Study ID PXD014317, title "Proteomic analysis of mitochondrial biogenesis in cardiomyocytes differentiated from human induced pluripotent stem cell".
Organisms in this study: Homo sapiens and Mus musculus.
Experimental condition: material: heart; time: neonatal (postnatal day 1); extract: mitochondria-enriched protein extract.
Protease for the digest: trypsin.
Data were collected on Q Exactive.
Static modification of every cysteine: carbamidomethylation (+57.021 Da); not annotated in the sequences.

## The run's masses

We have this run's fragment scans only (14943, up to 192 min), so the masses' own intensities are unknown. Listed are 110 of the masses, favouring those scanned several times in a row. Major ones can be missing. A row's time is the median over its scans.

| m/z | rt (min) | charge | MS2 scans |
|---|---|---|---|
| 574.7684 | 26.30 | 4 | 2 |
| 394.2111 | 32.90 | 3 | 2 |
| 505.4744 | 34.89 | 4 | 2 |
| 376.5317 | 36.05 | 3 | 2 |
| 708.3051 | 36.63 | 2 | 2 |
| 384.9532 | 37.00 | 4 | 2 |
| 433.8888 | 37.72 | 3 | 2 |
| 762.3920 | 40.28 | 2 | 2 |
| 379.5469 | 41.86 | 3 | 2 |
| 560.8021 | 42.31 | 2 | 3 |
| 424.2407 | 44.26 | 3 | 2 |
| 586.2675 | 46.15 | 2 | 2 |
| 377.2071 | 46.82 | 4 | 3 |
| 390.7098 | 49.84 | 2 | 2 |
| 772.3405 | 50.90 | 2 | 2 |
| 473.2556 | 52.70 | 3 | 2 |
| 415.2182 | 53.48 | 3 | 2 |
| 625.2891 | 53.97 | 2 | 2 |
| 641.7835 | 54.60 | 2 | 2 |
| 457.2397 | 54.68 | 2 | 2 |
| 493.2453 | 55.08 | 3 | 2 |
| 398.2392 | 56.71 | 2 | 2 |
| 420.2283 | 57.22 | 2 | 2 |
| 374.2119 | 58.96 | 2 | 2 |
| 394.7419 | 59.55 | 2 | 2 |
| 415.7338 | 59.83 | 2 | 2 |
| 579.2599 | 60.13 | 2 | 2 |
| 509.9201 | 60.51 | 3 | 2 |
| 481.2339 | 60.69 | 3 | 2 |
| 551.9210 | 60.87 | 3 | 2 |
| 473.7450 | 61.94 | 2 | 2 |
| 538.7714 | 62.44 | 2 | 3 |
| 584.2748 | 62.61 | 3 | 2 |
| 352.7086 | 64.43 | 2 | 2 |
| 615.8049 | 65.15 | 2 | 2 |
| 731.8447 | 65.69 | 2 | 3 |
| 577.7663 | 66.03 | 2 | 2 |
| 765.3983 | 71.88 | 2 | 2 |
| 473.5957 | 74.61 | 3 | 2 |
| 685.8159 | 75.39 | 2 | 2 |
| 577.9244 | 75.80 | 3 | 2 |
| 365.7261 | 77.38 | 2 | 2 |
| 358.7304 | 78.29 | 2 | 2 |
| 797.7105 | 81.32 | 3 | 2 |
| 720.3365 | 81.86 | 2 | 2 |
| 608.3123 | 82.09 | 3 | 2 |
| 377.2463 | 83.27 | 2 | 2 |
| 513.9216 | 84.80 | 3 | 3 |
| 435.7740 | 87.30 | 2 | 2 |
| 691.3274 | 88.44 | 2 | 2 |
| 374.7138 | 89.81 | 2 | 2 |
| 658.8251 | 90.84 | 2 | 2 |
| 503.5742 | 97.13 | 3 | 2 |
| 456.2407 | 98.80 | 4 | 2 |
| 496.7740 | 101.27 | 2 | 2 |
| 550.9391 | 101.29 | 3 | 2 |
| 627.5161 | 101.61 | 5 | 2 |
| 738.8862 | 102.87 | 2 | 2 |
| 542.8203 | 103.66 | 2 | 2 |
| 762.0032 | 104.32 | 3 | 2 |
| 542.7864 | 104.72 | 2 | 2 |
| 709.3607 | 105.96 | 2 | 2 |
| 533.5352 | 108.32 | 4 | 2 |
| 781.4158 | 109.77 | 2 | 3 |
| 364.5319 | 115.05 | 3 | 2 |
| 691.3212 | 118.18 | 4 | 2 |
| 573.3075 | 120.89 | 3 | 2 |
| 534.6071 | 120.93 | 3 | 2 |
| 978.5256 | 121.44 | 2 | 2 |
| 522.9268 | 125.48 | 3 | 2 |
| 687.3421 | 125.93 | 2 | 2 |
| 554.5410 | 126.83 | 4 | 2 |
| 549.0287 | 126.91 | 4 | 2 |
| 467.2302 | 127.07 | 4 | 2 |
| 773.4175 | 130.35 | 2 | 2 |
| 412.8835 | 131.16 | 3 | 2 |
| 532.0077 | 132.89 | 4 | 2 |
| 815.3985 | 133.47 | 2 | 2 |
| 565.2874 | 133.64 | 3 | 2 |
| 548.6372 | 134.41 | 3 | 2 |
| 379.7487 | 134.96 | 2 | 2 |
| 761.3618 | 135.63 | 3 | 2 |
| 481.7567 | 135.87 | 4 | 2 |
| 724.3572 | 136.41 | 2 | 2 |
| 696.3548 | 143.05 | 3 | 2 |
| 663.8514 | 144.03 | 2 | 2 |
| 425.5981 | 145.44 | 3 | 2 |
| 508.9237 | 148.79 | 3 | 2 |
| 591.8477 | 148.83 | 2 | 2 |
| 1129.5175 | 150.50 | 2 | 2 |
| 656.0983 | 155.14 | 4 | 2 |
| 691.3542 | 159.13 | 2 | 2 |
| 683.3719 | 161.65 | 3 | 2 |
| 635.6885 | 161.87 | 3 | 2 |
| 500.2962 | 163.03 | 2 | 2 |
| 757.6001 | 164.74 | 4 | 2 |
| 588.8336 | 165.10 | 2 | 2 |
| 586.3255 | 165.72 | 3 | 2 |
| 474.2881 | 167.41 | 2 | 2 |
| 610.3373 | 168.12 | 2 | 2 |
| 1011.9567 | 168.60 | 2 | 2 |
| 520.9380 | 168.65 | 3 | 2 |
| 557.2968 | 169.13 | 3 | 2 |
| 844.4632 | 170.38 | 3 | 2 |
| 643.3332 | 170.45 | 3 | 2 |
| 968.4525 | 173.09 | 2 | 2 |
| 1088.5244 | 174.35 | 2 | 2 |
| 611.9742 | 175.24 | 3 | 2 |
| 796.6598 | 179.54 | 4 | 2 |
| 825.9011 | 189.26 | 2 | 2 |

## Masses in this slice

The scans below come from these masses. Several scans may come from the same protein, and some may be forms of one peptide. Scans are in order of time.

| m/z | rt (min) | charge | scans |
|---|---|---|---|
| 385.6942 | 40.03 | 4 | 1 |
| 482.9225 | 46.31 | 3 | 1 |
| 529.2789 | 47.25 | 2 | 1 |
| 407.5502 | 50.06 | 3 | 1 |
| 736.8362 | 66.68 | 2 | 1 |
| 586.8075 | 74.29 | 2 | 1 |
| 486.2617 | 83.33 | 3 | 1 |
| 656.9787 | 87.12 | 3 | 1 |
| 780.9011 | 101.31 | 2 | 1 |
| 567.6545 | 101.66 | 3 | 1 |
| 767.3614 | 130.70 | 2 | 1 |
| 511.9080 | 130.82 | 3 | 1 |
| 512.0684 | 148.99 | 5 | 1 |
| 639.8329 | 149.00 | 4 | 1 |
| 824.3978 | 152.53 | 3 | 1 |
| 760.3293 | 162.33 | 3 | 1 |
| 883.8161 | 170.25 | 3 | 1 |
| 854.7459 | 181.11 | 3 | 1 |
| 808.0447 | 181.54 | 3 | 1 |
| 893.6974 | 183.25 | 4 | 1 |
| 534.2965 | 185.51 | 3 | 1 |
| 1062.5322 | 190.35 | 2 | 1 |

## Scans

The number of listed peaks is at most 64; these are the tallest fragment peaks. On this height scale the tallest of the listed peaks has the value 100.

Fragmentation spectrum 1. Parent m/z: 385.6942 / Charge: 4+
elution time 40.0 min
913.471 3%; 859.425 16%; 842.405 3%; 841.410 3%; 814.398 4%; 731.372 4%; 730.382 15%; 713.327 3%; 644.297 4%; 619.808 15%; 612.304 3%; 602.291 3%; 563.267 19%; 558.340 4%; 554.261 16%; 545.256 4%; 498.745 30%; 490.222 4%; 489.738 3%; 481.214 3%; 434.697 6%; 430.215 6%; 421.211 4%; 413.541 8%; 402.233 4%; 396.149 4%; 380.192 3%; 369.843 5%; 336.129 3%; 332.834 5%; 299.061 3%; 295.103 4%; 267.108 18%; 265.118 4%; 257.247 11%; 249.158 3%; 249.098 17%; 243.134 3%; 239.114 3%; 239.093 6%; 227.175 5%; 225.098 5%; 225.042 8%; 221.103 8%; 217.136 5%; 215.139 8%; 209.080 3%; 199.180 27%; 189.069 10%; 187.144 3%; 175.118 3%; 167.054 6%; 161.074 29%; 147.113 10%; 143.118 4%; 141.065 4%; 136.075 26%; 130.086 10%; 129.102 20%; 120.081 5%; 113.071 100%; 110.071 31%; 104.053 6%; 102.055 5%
Assignments: y1+ at 147.11 | y4+ at 402.23 | y5+ at 558.34 | y7+ at 730.38 | y8+ at 859.43 | y8++ at 430.22 | y9++ at 498.75 | y9+++ at 332.83 | y10++ at 563.27 | y11++ at 619.81 | y11+++ at 413.54 | b2+ at 189.07 | y1-H2O+ at 129.10 | y1-NH3+ at 130.09 | y8-H2O+ at 841.41 | y8-NH3+ at 842.41 | y8-H2O++ at 421.21 | y9-H2O++ at 489.74 | y10-H2O++ at 554.26 | a2+ at 161.07 | int IEH at 380.19 | int EHE at 396.15 | imm E at 102.06 | imm M at 104.05 | imm H at 110.07
Candidates:
#1 GMIIEHEGDRPASK (confidence 99%)
From: Sodium/calcium exchanger 1 (Slc8a1, P70414)

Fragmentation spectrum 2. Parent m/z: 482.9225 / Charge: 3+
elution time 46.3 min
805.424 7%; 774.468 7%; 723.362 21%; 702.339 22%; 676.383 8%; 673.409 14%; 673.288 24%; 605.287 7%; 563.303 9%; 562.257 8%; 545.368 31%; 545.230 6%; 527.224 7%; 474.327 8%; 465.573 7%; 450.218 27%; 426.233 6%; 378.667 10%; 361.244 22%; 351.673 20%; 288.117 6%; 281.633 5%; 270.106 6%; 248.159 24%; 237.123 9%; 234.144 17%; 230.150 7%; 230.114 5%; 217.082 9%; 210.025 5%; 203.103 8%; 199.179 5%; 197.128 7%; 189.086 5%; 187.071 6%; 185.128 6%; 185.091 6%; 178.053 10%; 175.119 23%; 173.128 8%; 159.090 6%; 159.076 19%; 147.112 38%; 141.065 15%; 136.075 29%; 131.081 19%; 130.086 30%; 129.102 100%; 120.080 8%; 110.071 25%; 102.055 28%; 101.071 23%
Assignments: y1+ at 147.11 | y2+ at 248.16 | y3+ at 361.24 | y4+ at 474.33 | y5+ at 545.37 | y7+ at 774.47 | b2+ at 187.07 | b5+ at 545.23 | b6+ at 673.29 | y1-H2O+ at 129.10 | y1-NH3+ at 130.09 | y2-H2O+ at 230.15 | b5-H2O+ at 527.22 | b7-H2O++ at 378.67 | a2+ at 159.08 | imm Q at 101.07 | imm E at 102.06
Candidates:
#1 GERDSQTQAILTK (confidence 99%)
From: COP9 signalosome complex subunit 1 (Gps1, Q99LD4)

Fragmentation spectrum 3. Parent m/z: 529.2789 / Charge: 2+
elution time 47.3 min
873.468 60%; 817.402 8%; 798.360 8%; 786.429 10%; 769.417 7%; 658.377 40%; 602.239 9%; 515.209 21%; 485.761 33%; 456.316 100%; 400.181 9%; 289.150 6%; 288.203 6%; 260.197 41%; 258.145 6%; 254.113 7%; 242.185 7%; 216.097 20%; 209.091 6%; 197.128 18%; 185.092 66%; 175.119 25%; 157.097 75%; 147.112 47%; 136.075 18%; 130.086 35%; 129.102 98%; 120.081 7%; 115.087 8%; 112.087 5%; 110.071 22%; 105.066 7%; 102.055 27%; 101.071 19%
Assignments: y1+ at 147.11 | y2+ at 260.20 | y4+ at 456.32 | y6+ at 658.38 | y7+ at 786.43 | y8+ at 873.47 | y9++ at 485.76 | b2+ at 185.09 | b4+ at 400.18 | b6+ at 602.24 | b8+ at 798.36 | y1-H2O+ at 129.10 | y1-NH3+ at 130.09 | y2-H2O+ at 242.19 | b3-H2O+ at 254.11 | a2+ at 157.10 | int PV at 197.13 | int SQ at 216.10 | int PSQSD at 515.21 | imm Q at 101.07
Candidates:
#1 SPSQSDPVLK (confidence 99%)
From: Glyoxalase domain-containing protein 4 (Glod4, Q9CPV4)

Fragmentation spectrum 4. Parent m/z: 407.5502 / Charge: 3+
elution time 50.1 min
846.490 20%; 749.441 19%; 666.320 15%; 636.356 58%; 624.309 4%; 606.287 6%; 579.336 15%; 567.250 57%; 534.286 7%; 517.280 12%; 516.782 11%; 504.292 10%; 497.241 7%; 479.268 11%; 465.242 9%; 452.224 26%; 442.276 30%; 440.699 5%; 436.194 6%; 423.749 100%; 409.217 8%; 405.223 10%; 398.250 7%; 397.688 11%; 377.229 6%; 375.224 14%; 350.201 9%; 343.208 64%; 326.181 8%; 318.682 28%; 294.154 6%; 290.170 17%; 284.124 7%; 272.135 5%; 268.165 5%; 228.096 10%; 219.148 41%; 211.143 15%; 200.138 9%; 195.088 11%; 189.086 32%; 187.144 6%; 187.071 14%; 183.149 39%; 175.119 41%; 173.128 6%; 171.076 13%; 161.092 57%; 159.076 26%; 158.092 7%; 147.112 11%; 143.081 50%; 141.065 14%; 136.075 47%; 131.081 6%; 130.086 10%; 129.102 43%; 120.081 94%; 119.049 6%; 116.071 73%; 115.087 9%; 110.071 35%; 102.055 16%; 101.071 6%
Assignments: y1+ at 175.12 | y3+ at 343.21 | y4+ at 442.28 | y5+ at 579.34 | y5++ at 290.17 | y6+ at 636.36 | y6++ at 318.68 | y7+ at 749.44 | y7++ at 375.22 | y8+ at 846.49 | y8++ at 423.75 | y10++ at 516.78 | b2+ at 189.09 | y1-NH3+ at 158.09 | y3-NH3+ at 326.18 | y9-H2O++ at 479.27 | b2-H2O+ at 171.08 | b3-H2O+ at 228.10 | a2+ at 161.09 | int TG-CO at 131.08 | int TG-H2O at 141.07 | int TG at 159.08 | int PL-CO at 183.15 | int GE at 187.07 | int GH at 195.09 | int PL at 211.14 | int PLG at 268.17 | int GEP at 284.12 | int GHV at 294.15 | int PLGH at 405.22 | int PLGHV at 504.29 | imm E at 102.06 | imm H at 110.07 | y10++ isotope at 517.28
Candidates:
#1 STGEPLGHVPAR (confidence 99%)
From: Lipoma-preferred partner (LPP, Q93052, Homo sapiens)

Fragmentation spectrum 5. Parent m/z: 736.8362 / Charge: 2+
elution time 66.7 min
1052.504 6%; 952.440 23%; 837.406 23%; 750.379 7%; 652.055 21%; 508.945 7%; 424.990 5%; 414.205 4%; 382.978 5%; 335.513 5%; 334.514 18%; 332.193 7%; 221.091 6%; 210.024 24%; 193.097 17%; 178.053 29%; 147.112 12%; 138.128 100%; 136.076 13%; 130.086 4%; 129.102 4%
Assignments: y1+ at 147.11 | y3+ at 332.19 | y7+ at 750.38 | y8+ at 837.41 | y9+ at 952.44 | b2+ at 221.09 | y1-H2O+ at 129.10 | y1-NH3+ at 130.09 | a2+ at 193.10 | imm Y at 136.08
Candidates:
#1 GYGGSVDSGPTYNAK (confidence 90%)
From: Disintegrin and metalloproteinase domain-containing protein 9 (Adam9, Q61072)

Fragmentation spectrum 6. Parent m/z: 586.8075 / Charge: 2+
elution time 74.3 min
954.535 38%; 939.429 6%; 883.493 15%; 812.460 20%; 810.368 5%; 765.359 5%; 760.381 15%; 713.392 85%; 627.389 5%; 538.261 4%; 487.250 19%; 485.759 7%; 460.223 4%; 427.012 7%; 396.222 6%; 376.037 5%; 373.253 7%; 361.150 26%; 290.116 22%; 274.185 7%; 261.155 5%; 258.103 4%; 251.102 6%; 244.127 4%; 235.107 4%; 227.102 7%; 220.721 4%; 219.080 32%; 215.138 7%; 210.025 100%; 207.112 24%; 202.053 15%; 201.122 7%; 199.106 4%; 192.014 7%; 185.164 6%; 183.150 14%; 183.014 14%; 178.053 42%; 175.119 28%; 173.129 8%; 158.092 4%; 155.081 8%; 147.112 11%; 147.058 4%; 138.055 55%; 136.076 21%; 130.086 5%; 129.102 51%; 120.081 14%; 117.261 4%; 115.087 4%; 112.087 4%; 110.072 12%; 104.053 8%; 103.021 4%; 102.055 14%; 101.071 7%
Assignments: y1+ at 175.12 | y2+ at 274.19 | y3+ at 373.25 | y6+ at 713.39 | y7+ at 812.46 | y8+ at 883.49 | y9+ at 954.54 | b2+ at 219.08 | b3+ at 290.12 | b4+ at 361.15 | b5+ at 460.22 | y1-NH3+ at 158.09 | b2-CH4SO+ at 155.08 | b5-CH4SO+ at 396.22 | imm Q at 101.07 | imm M at 104.05 | imm R-NH3 at 112.09
Candidates:
#1 AM(+15.99)AAVPQDVVR (confidence 99%)
From: BOS complex subunit NCLN (NCLN, Q969V3, Homo sapiens)

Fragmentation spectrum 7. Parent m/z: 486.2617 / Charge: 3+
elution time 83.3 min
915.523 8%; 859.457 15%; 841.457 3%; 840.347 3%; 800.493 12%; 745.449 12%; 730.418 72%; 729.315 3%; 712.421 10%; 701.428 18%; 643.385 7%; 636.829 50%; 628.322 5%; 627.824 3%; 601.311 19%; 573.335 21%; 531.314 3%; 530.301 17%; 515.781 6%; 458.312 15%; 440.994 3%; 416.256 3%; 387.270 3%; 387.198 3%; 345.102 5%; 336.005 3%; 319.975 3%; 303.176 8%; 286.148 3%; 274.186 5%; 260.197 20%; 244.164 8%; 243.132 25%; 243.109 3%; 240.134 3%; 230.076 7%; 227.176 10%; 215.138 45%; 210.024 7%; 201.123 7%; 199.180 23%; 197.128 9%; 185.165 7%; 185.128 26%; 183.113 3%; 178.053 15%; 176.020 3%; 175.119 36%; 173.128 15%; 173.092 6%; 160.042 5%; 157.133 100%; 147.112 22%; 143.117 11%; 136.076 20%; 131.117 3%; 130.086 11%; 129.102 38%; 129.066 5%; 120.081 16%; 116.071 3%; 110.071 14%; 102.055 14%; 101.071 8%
Assignments: y1+ at 175.12 | y2+ at 274.19 | y3+ at 387.27 | y4+ at 458.31 | y5+ at 573.34 | y6+ at 701.43 | y7+ at 800.49 | y8+ at 915.52 | y9++ at 515.78 | y11++ at 601.31 | y12++ at 636.83 | b2+ at 185.13 | y12-H2O++ at 627.82 | y12-NH3++ at 628.32 | a2+ at 157.13 | int AGN at 243.11 | int NDD at 345.10
Candidates:
#1 AIAGNDDVKDAIVR (confidence 99%)
From: Armadillo repeat-containing protein 6 (Armc6, Q8BNU0)

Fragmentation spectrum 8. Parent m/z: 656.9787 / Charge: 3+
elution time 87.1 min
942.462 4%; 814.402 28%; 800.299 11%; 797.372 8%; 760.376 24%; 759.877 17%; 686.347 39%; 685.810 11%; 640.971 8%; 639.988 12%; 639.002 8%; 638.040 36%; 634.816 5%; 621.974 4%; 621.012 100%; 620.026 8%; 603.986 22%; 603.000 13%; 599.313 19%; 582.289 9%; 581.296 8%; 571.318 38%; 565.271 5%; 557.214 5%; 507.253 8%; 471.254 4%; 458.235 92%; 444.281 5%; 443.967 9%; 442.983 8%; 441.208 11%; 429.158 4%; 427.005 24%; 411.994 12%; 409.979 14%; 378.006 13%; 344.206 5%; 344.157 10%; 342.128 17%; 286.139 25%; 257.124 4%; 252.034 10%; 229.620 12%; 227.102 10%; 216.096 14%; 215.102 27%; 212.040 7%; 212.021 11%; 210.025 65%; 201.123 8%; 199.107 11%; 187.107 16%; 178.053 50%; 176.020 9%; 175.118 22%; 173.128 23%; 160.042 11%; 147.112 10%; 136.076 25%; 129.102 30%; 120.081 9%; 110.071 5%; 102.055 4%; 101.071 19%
Assignments: y1+ at 175.12 | y4+ at 458.24 | y4++ at 229.62 | y5+ at 571.32 | y6+ at 686.35 | y7+ at 814.40 | y8+ at 942.46 | y12++ at 685.81 | b5+ at 471.25 | b6+ at 599.31 | y3-NH3+ at 344.16 | y4-NH3+ at 441.21 | y7-NH3+ at 797.37 | b6-NH3+ at 582.29 | a2+ at 129.10 | int PED at 342.13 | int PEDS at 429.16 | int PEDSQ at 557.21 | imm Q at 101.07 | imm E at 102.06
Candidates:
#1 VGVSQQPEDSQQDLPGER (confidence 90%)
From: Plexin-B2 (PLXNB2, O15031, Homo sapiens)

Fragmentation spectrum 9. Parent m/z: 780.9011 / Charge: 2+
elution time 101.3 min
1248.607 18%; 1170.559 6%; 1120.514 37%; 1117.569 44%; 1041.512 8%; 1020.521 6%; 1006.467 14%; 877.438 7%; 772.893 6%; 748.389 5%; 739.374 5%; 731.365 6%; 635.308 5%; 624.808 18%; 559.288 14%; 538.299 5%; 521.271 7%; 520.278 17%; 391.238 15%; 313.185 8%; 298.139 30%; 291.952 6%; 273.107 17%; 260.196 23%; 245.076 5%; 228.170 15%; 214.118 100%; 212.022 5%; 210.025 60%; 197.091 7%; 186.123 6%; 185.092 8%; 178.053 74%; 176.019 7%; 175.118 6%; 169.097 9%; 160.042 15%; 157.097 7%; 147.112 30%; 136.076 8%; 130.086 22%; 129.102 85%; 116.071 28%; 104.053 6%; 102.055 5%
Assignments: y1+ at 147.11 | y2+ at 260.20 | y3+ at 391.24 | y4+ at 520.28 | y5+ at 635.31 | y6+ at 748.39 | y7+ at 877.44 | y8+ at 1006.47 | y9+ at 1120.51 | y10+ at 1248.61 | y10++ at 624.81 | y12++ at 731.37 | b2+ at 214.12 | b3+ at 313.19 | b9+ at 1041.51 | b10+ at 1170.56 | y1-H2O+ at 129.10 | y1-NH3+ at 130.09 | b2-NH3+ at 197.09 | b5-NH3+ at 538.30 | a2+ at 186.12 | int VK at 228.17 | int DE at 245.08 | imm E at 102.06 | imm M at 104.05
Candidates:
#1 VNVKNEEIDEMIK (confidence 99%)
From: Myosin regulatory light chain 2, ventricular/cardiac muscle isoform (Myl2, P51667)

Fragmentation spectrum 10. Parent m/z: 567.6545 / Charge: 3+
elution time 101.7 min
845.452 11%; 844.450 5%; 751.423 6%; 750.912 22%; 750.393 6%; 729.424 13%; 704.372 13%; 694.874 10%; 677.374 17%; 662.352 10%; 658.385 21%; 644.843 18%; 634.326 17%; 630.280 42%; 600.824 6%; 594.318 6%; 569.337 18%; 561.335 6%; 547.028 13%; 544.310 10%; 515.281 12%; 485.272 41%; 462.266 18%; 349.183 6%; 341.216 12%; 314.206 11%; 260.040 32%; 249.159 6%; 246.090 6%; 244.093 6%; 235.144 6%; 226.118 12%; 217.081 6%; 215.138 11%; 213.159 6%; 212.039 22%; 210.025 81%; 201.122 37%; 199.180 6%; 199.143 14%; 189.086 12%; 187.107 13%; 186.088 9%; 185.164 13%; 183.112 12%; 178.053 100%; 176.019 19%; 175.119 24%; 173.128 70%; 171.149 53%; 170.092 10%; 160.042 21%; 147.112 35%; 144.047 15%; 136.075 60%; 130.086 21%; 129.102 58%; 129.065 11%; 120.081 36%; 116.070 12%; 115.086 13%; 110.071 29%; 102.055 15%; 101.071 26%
Assignments: y1+ at 175.12 | y5+ at 561.34 | y6+ at 658.39 | y11++ at 594.32 | y12++ at 644.84 | y14++ at 750.91 | b2+ at 201.12 | b3+ at 314.21 | b7+ at 729.42 | b8+ at 844.45 | y5-NH3+ at 544.31 | b2-H2O+ at 183.11 | a2+ at 173.13 | imm Q at 101.07
Candidates:
#1 SILVTSQDKAPSVISR (confidence 98%)
From: Ral guanine nucleotide dissociation stimulator-like 2 (Rgl2, Q61193)

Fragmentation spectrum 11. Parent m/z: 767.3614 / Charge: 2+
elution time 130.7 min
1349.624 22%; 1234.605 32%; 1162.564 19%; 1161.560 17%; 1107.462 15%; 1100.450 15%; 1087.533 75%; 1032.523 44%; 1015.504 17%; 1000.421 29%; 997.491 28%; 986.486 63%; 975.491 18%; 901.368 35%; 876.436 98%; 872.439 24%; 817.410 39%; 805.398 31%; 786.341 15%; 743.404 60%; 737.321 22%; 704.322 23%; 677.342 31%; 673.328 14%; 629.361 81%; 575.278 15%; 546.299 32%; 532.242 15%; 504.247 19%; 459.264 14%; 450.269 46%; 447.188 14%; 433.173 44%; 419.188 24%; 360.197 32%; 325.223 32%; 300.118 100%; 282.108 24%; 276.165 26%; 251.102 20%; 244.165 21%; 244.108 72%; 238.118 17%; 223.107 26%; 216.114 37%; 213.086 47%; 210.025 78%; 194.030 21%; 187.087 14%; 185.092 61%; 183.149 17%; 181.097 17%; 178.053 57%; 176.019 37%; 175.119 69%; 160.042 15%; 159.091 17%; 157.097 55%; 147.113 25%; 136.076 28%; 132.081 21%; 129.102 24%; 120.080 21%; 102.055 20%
Assignments: y1+ at 175.12 | y3+ at 360.20 | y4+ at 459.26 | y5+ at 546.30 | y6+ at 677.34 | y7+ at 805.40 | y8+ at 876.44 | y9+ at 975.49 | y10+ at 1032.52 | y11+ at 1161.56 | b2+ at 244.11 | y10-NH3+ at 1015.50 | a2+ at 216.11 | imm E at 102.06 | imm W at 159.09 | y11+ isotope at 1162.56
Candidates:
#1 GWEEGVAQMSVGQR (confidence 99%)
From: Peptidyl-prolyl cis-trans isomerase FKBP1A (Fkbp1a, P26883)

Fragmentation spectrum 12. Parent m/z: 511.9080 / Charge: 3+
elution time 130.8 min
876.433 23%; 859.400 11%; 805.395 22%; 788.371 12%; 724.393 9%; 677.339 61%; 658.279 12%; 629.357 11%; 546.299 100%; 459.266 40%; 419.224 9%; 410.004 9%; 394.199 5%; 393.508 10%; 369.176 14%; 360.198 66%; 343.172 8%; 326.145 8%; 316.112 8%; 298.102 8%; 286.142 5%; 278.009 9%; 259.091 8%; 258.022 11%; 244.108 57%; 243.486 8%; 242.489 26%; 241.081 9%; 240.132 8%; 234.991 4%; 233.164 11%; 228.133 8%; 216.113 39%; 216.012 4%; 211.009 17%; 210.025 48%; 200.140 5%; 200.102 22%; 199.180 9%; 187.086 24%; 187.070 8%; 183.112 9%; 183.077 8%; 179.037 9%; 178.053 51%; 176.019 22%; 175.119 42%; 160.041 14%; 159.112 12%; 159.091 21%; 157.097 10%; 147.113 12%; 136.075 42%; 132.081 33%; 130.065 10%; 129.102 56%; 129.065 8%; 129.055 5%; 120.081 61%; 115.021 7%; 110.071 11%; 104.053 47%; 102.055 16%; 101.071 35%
The same neutral mass as scan 11, at another charge and at about the same time. The peaks in common include that scan's b2+, y1+, y3+, y4+, y5+, y6+, y7+ and y8+.
Assignments: y1+ at 175.12 | y3+ at 360.20 | y4+ at 459.27 | y5+ at 546.30 | y6+ at 677.34 | y7+ at 805.40 | y8+ at 876.43 | b2+ at 244.11 | b6+ at 658.28 | y3-NH3+ at 343.17 | y7-NH3+ at 788.37 | y7-H2O++ at 394.20 | y8-NH3+ at 859.40 | a2+ at 216.11 | int GV-CO at 129.10 | int GV at 157.10 | int EG at 187.07 | int AQ at 200.10 | int GVA at 228.13 | int EE-H2O at 241.08 | int EE at 259.09 | int EGV at 286.14 | int EEG-H2O at 298.10 | int EEG at 316.11 | imm Q at 101.07 | imm E at 102.06 | imm M at 104.05 | imm W at 159.09
Candidates:
#1 GWEEGVAQMSVGQR (confidence 99%)
From: Peptidyl-prolyl cis-trans isomerase FKBP1A (Fkbp1a, P26883)

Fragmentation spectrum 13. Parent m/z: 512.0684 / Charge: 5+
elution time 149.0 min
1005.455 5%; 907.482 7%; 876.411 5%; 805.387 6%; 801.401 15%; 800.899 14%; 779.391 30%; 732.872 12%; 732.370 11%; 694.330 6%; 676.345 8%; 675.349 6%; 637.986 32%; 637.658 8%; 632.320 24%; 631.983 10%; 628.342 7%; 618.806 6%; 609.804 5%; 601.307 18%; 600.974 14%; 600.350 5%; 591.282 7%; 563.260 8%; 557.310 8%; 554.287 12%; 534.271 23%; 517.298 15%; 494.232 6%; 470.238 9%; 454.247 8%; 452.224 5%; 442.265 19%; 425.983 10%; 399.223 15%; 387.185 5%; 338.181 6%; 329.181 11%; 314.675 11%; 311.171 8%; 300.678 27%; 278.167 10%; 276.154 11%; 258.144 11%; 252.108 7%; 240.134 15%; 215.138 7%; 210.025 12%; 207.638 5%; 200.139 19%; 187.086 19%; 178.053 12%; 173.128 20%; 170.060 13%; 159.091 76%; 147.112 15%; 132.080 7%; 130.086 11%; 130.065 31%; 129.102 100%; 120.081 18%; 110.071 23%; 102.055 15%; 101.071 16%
Assignments: y1+ at 147.11 | y2+ at 276.15 | y4+ at 517.30 | y5+ at 632.32 | y6+ at 779.39 | y7+ at 907.48 | y7++ at 454.25 | y9++ at 554.29 | y10++ at 618.81 | y11++ at 675.35 | y12++ at 732.37 | y13++ at 800.90 | y13+++ at 534.27 | y15+++ at 600.97 | b2+ at 200.14 | b3+ at 329.18 | b4+ at 442.27 | b5+ at 628.34 | b5++ at 314.68 | y1-H2O+ at 129.10 | y1-NH3+ at 130.09 | y2-H2O+ at 258.14 | y3-NH3+ at 387.19 | y10-H2O++ at 609.80 | b3-H2O+ at 311.17 | a5+ at 600.35 | int HN at 252.11 | int SIH at 338.18 | int SIHN at 452.22 | int HNLE at 494.23 | int KELW at 557.31 | imm Q at 101.07 | imm E at 102.06 | imm H at 110.07 | imm F at 120.08 | imm W at 159.09 | y15+++ isotope at 601.31 | y12++ isotope at 732.87 | y13++ isotope at 801.40
Candidates:
#1 AKELWQSIHNLEAEKFDLQEK (confidence 99%)
From: Troponin T, cardiac muscle (Tnnt2, P50752)

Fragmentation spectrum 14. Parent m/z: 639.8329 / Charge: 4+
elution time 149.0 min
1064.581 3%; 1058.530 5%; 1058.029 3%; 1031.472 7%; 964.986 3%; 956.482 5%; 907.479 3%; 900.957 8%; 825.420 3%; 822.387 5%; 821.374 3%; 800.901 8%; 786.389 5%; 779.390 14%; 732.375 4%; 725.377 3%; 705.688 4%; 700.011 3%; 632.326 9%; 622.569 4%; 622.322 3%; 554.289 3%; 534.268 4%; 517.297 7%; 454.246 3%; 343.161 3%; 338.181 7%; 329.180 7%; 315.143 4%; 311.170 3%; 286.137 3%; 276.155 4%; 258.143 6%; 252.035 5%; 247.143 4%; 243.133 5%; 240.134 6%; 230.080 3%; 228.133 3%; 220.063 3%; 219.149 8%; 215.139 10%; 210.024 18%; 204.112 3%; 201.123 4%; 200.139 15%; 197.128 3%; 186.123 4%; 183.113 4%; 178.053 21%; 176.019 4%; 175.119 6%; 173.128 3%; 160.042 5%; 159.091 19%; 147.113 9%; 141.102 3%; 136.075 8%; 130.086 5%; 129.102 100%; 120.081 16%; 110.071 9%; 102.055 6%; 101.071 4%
The same neutral mass as scan 13, in a different charge state and at about the same time. Recurring here: that scan's y5+, y6+, y7+, y7++, y9++, y12++, y13++ and y13+++.
Assignments: y1+ at 147.11 | y2+ at 276.16 | y4+ at 517.30 | y5+ at 632.33 | y6+ at 779.39 | y7+ at 907.48 | y7++ at 454.25 | y9++ at 554.29 | y12++ at 732.38 | y13++ at 800.90 | y13+++ at 534.27 | y15++ at 900.96 | y16++ at 964.99 | y17++ at 1058.03 | y17+++ at 705.69 | y19+++ at 786.39 | b2+ at 200.14 | b3+ at 329.18 | b12++ at 725.38 | b14++ at 825.42 | y1-H2O+ at 129.10 | y1-NH3+ at 130.09 | y2-H2O+ at 258.14 | y16-NH3++ at 956.48 | b2-NH3+ at 183.11 | b3-H2O+ at 311.17 | int SIH at 338.18 | imm Q at 101.07 | imm E at 102.06 | imm H at 110.07 | imm F at 120.08 | imm W at 159.09 | y17++ isotope at 1058.53
Candidates:
#1 AKELWQSIHNLEAEKFDLQEK (confidence 99%)
From: Troponin T, cardiac muscle (Tnnt2, P50752)

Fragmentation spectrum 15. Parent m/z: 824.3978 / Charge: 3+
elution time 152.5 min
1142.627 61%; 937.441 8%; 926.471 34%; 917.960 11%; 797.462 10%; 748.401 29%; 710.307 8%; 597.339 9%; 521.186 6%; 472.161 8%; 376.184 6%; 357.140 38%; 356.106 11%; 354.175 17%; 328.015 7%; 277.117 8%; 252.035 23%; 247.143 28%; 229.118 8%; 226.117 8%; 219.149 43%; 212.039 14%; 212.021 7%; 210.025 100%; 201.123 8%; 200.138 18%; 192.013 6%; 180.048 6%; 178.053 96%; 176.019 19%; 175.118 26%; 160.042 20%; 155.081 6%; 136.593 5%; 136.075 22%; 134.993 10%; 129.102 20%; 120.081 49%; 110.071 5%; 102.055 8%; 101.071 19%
Assignments: y1+ at 175.12 | y5+ at 597.34 | y7+ at 797.46 | y10+ at 1142.63 | y13++ at 748.40 | y17++ at 926.47 | b2+ at 247.14 | b3+ at 376.18 | y17-NH3++ at 917.96 | a2+ at 219.15 | int PQQ at 354.18 | int DPGS at 357.14 | int FEED at 521.19 | imm Q at 101.07 | imm E at 102.06 | imm H at 110.07 | imm F at 120.08
Candidates:
#1 VFEEDPGSDPQQPTFSLTAHLR (confidence 90%)
From: Probable cytosolic iron-sulfur protein assembly protein CIAO1 (Ciao1, Q99KN2)

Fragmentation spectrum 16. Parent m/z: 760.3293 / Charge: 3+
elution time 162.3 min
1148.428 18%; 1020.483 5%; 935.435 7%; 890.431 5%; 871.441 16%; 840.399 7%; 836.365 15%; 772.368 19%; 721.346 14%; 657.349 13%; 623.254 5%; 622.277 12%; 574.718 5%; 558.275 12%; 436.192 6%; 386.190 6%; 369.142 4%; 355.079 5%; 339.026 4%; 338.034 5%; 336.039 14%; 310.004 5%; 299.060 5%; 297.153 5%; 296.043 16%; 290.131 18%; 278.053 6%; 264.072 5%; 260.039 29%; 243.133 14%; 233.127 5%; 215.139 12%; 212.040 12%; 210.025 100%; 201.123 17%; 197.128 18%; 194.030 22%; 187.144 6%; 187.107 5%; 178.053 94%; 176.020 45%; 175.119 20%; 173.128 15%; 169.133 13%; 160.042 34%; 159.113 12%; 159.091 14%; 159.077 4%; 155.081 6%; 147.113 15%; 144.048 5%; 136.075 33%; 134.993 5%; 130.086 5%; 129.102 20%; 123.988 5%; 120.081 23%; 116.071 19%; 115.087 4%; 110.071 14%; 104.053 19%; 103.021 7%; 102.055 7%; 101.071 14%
Assignments: y1+ at 175.12 | y3+ at 436.19 | y4+ at 622.28 | y5+ at 721.35 | y6+ at 836.37 | y7+ at 935.44 | b10+ at 1148.43 | b10++ at 574.72 | y4-CH4SO+ at 558.28 | y5-CH4SO+ at 657.35 | y6-CH4SO+ at 772.37 | y7-CH4SO+ at 871.44 | imm M at 104.05 | imm H at 110.07 | imm F at 120.08 | imm Y at 136.08 | imm W at 159.09
Candidates:
#1 NPDFHGYDSDPVVDVWNM(+15.99)R (confidence 90%)
From: NADH dehydrogenase [ubiquinone] 1 beta subcomplex subunit 11, mitochondrial (Ndufb11, O09111)

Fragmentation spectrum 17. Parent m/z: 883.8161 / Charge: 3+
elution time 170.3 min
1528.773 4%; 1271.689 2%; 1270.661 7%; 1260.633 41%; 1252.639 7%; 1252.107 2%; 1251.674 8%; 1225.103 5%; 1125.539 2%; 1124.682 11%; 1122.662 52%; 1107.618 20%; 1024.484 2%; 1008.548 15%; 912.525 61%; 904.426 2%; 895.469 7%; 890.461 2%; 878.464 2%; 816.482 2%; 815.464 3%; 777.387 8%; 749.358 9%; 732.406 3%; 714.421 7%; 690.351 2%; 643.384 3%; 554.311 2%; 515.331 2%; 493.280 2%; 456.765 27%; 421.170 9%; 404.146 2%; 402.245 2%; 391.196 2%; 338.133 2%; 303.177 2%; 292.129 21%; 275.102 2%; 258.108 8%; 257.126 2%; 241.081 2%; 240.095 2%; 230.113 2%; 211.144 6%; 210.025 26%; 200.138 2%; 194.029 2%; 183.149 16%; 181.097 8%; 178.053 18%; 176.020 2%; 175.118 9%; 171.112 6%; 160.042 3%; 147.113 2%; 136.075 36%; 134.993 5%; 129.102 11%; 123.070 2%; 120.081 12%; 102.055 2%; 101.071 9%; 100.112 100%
Assignments: y1+ at 175.12 | y2+ at 303.18 | y3+ at 402.25 | y4+ at 515.33 | y5+ at 643.38 | y6+ at 714.42 | y7+ at 815.46 | y8+ at 912.53 | y8++ at 456.77 | y10+ at 1122.66 | b6+ at 732.41 | b7+ at 895.47 | b8+ at 1008.55 | b9+ at 1107.62 | b9++ at 554.31 | int PI-CO at 183.15 | int PI at 211.14 | int QE-CO at 230.11 | int QE-H2O at 240.10 | int QQ at 257.13 | int QE at 258.11 | int QY at 292.13 | int VYQ at 391.20 | int YQE at 421.17 | imm Q at 101.07 | imm E at 102.06 | imm Y at 136.08
Candidates:
#1 KLAQQYYLVYQEPIPTAQLVQR (confidence 99%)
From: Proteasome subunit alpha type-2 (Psma2, P49722)

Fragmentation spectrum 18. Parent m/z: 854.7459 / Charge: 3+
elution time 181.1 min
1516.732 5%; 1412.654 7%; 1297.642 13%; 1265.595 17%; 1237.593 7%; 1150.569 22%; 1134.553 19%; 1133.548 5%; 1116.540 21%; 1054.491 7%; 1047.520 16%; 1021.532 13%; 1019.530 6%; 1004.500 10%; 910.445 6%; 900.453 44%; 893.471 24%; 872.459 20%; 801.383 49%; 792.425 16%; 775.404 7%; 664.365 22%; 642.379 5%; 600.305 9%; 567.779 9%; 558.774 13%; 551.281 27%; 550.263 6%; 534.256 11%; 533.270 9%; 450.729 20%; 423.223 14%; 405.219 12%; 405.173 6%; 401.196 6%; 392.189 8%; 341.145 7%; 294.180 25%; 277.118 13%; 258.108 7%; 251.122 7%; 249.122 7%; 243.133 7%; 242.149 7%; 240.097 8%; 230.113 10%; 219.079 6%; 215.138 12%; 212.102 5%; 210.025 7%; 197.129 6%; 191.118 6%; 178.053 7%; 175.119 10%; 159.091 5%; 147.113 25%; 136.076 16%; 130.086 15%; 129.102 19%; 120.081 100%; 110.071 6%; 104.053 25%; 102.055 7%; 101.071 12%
Assignments: y1+ at 147.11 | y2+ at 294.18 | y3+ at 423.22 | y4+ at 551.28 | y5+ at 664.37 | y6+ at 792.43 | y7+ at 893.47 | y8+ at 1021.53 | y9+ at 1150.57 | y10+ at 1297.64 | b6+ at 600.31 | b8+ at 801.38 | b8++ at 401.20 | b9+ at 900.45 | b9++ at 450.73 | b10+ at 1047.52 | b11+ at 1134.55 | b11++ at 567.78 | b12+ at 1265.60 | b13+ at 1412.65 | y1-H2O+ at 129.10 | y1-NH3+ at 130.09 | y4-H2O+ at 533.27 | y4-NH3+ at 534.26 | y6-NH3+ at 775.40 | y8-NH3+ at 1004.50 | y9-NH3+ at 1133.55 | b3-H2O++ at 191.12 | b8-H2O++ at 392.19 | b11-H2O+ at 1116.54 | b11-H2O++ at 558.77 | a9+ at 872.46 | a10+ at 1019.53 | a12+ at 1237.59 | int QT-H2O at 212.10 | int IE-CO at 215.14 | int SM at 219.08 | int QT at 230.11 | int EQ-H2O at 240.10 | int QI at 242.15 | int IE at 243.13 | int FE-CO at 249.12 | int EQ at 258.11 | int FE at 277.12 | int FEQ at 405.17 | imm Q at 101.07 | imm E at 102.06 | imm M at 104.05 | imm F at 120.08
Candidates:
#1 RIEGGSSNVFSMFEQTQIQEFK (confidence 99%)
From: Myosin regulatory light chain 2, ventricular/cardiac muscle isoform (Myl2, P51667)

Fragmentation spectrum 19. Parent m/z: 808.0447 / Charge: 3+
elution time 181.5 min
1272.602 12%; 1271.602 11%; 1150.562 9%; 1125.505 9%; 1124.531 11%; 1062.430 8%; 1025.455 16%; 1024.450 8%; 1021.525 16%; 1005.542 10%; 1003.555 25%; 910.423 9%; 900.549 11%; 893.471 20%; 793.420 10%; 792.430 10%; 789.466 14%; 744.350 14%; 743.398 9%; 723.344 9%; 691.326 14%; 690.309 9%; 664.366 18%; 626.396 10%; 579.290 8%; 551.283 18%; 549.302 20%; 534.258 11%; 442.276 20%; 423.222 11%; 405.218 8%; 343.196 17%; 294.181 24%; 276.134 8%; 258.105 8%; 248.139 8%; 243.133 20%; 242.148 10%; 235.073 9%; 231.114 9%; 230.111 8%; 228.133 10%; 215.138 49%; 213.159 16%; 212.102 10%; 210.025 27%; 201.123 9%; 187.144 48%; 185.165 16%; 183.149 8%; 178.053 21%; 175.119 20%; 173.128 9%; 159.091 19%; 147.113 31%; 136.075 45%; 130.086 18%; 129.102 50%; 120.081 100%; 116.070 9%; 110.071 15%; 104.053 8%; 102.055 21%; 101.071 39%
Against scan 18, the neutral mass is about 140.10 Da lighter. Recurring here: that scan's y2+, y3+, y4+, y5+, y6+, y7+, y8+ and y9+.
Assignments: y1+ at 147.11 | y2+ at 294.18 | y3+ at 423.22 | y4+ at 551.28 | y5+ at 664.37 | y6+ at 792.43 | y7+ at 893.47 | y8+ at 1021.53 | y9+ at 1150.56 | b2+ at 243.13 | b8+ at 744.35 | y1-H2O+ at 129.10 | y1-NH3+ at 130.09 | y3-H2O+ at 405.22 | y4-NH3+ at 534.26 | a2+ at 215.14 | int TQI at 343.20 | imm Q at 101.07 | imm E at 102.06 | imm M at 104.05 | imm F at 120.08
Candidates:
#1 IEGGSSNVFSM(+15.99)FEQTQIQEFK (confidence 99%)
From: Myosin regulatory light chain 2, ventricular/cardiac muscle isoform (Myl2, P51667)

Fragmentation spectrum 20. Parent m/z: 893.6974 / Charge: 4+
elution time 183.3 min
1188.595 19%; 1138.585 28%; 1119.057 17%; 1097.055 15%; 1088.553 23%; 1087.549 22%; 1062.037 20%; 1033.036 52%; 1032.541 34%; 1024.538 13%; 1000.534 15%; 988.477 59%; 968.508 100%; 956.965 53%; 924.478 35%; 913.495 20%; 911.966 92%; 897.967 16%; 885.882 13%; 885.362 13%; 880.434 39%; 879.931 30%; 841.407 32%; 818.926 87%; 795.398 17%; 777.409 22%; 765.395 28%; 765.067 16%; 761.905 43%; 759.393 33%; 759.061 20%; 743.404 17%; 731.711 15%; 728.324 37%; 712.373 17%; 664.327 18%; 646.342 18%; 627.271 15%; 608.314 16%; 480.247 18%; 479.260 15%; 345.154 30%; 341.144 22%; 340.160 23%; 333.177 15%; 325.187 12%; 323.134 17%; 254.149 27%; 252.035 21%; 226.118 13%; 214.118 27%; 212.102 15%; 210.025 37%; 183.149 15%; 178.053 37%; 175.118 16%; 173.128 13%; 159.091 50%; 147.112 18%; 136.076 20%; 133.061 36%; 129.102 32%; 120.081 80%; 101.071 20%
Assignments: y1+ at 147.11 | y3+ at 333.18 | y4+ at 480.25 | y6+ at 728.32 | y7+ at 841.41 | y8+ at 988.48 | y9+ at 1087.55 | y10+ at 1188.60 | b2+ at 214.12 | b15++ at 879.93 | b17++ at 956.97 | b19++ at 1062.04 | b20++ at 1119.06 | b21+++ at 795.40 | y1-H2O+ at 129.10 | y6-CH4SO+ at 664.33 | y7-CH4SO+ at 777.41 | y8-CH4SO+ at 924.48 | int APG at 226.12 | int PIN at 325.19 | int PGPIN at 479.26 | imm F at 120.08 | b15++ isotope at 880.43 | y9+ isotope at 1088.55
Candidates:
#1 VNVKNEEIDEM(+15.99)IKEAPGPINFTVFLTM(+15.99)FGEK (confidence 90%)
From: Myosin regulatory light chain 2, ventricular/cardiac muscle isoform (Myl2, P51667)

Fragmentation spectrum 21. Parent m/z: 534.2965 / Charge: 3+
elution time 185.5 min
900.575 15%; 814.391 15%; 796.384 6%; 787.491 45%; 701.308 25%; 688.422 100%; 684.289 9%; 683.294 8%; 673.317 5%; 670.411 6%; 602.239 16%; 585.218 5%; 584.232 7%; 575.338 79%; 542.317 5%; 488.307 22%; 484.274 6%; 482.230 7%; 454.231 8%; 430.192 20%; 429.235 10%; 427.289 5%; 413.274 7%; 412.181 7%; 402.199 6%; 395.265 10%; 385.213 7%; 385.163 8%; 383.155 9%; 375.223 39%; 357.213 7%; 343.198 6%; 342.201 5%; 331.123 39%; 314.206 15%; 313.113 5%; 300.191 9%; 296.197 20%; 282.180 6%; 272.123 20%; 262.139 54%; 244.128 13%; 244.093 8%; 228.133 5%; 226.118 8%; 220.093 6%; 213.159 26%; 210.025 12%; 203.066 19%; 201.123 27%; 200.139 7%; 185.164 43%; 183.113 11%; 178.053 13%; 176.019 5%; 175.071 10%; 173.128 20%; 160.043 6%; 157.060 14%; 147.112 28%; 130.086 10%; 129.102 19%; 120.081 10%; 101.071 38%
Assignments: y1+ at 147.11 | y2+ at 262.14 | y3+ at 375.22 | y4+ at 488.31 | b2+ at 201.12 | b5+ at 430.19 | y1-H2O+ at 129.10 | y1-NH3+ at 130.09 | y2-H2O+ at 244.13 | y3-H2O+ at 357.21 | b2-H2O+ at 183.11 | b5-H2O+ at 412.18 | a2+ at 173.13 | a5+ at 402.20 | int LVE at 342.20 | int KVD at 343.20
Candidates:
#1 TVGGDLVEKVDLIDK (confidence 90%)
From: Phenylalanine--tRNA ligase, mitochondrial (Fars2, Q99M01)

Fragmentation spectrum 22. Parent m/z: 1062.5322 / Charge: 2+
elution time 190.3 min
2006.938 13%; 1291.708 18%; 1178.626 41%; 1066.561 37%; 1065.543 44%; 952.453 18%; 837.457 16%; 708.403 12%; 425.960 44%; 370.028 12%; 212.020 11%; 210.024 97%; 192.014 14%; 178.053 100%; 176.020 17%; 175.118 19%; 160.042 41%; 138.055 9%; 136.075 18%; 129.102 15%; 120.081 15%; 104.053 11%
Assignments: y1+ at 175.12 | y6+ at 708.40 | y7+ at 837.46 | y8+ at 952.45 | y9+ at 1065.54 | y10+ at 1178.63 | y11+ at 1291.71 | imm M at 104.05 | imm F at 120.08
Candidates:
#1 GDMSEAELLILDEFTTLAR (confidence 90%)
From: Ryanodine receptor 2 (Ryr2, E9Q401)

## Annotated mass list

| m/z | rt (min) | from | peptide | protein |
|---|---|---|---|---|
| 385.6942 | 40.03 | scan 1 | GMIIEHEGDRPASK | Slc8a1 |
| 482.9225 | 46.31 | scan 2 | GERDSQTQAILTK | Gps1 |
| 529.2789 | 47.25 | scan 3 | SPSQSDPVLK | Glod4 |
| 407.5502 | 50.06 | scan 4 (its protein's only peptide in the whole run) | STGEPLGHVPAR | LPP (rests on one peptide) |
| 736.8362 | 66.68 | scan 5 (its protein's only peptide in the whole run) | GYGGSVDSGPTYNAK | Adam9 (rests on one peptide) |
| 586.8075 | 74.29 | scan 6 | AM(+15.99)AAVPQDVVR | NCLN |
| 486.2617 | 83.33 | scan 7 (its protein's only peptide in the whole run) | AIAGNDDVKDAIVR | Armc6 (rests on one peptide) |
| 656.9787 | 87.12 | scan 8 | VGVSQQPEDSQQDLPGER | PLXNB2 |
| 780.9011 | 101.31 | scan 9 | VNVKNEEIDEMIK | Myl2 |
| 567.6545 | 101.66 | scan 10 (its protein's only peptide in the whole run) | SILVTSQDKAPSVISR | Rgl2 (rests on one peptide) |
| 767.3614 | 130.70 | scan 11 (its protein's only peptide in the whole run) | GWEEGVAQMSVGQR | Fkbp1a (rests on one peptide) |
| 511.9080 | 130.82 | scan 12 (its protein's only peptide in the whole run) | GWEEGVAQMSVGQR | Fkbp1a (rests on one peptide) |
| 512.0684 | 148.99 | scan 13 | AKELWQSIHNLEAEKFDLQEK | Tnnt2 |
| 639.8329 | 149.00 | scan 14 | AKELWQSIHNLEAEKFDLQEK | Tnnt2 |
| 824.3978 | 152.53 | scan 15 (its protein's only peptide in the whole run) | VFEEDPGSDPQQPTFSLTAHLR | Ciao1 (rests on one peptide) |
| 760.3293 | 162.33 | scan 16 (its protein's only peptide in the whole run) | NPDFHGYDSDPVVDVWNM(+15.99)R | Ndufb11 (rests on one peptide) |
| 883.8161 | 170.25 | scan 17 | KLAQQYYLVYQEPIPTAQLVQR | Psma2 |
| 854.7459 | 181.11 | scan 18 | RIEGGSSNVFSMFEQTQIQEFK | Myl2 |
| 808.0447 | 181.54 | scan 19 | IEGGSSNVFSM(+15.99)FEQTQIQEFK | Myl2 |
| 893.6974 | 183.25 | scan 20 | VNVKNEEIDEM(+15.99)IKEAPGPINFTVFLTM(+15.99)FGEK | Myl2 |
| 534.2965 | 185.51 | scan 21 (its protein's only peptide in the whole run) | TVGGDLVEKVDLIDK | Fars2 (rests on one peptide) |
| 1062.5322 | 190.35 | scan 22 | GDMSEAELLILDEFTTLAR | Ryr2 |

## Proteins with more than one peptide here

- Scans 9, 18, 19 and 20: 4 peptides of Myosin regulatory light chain 2, ventricular/cardiac muscle isoform (Myl2, P51667). These scans cover residues 9-30 and 59-89 of its 166 residues.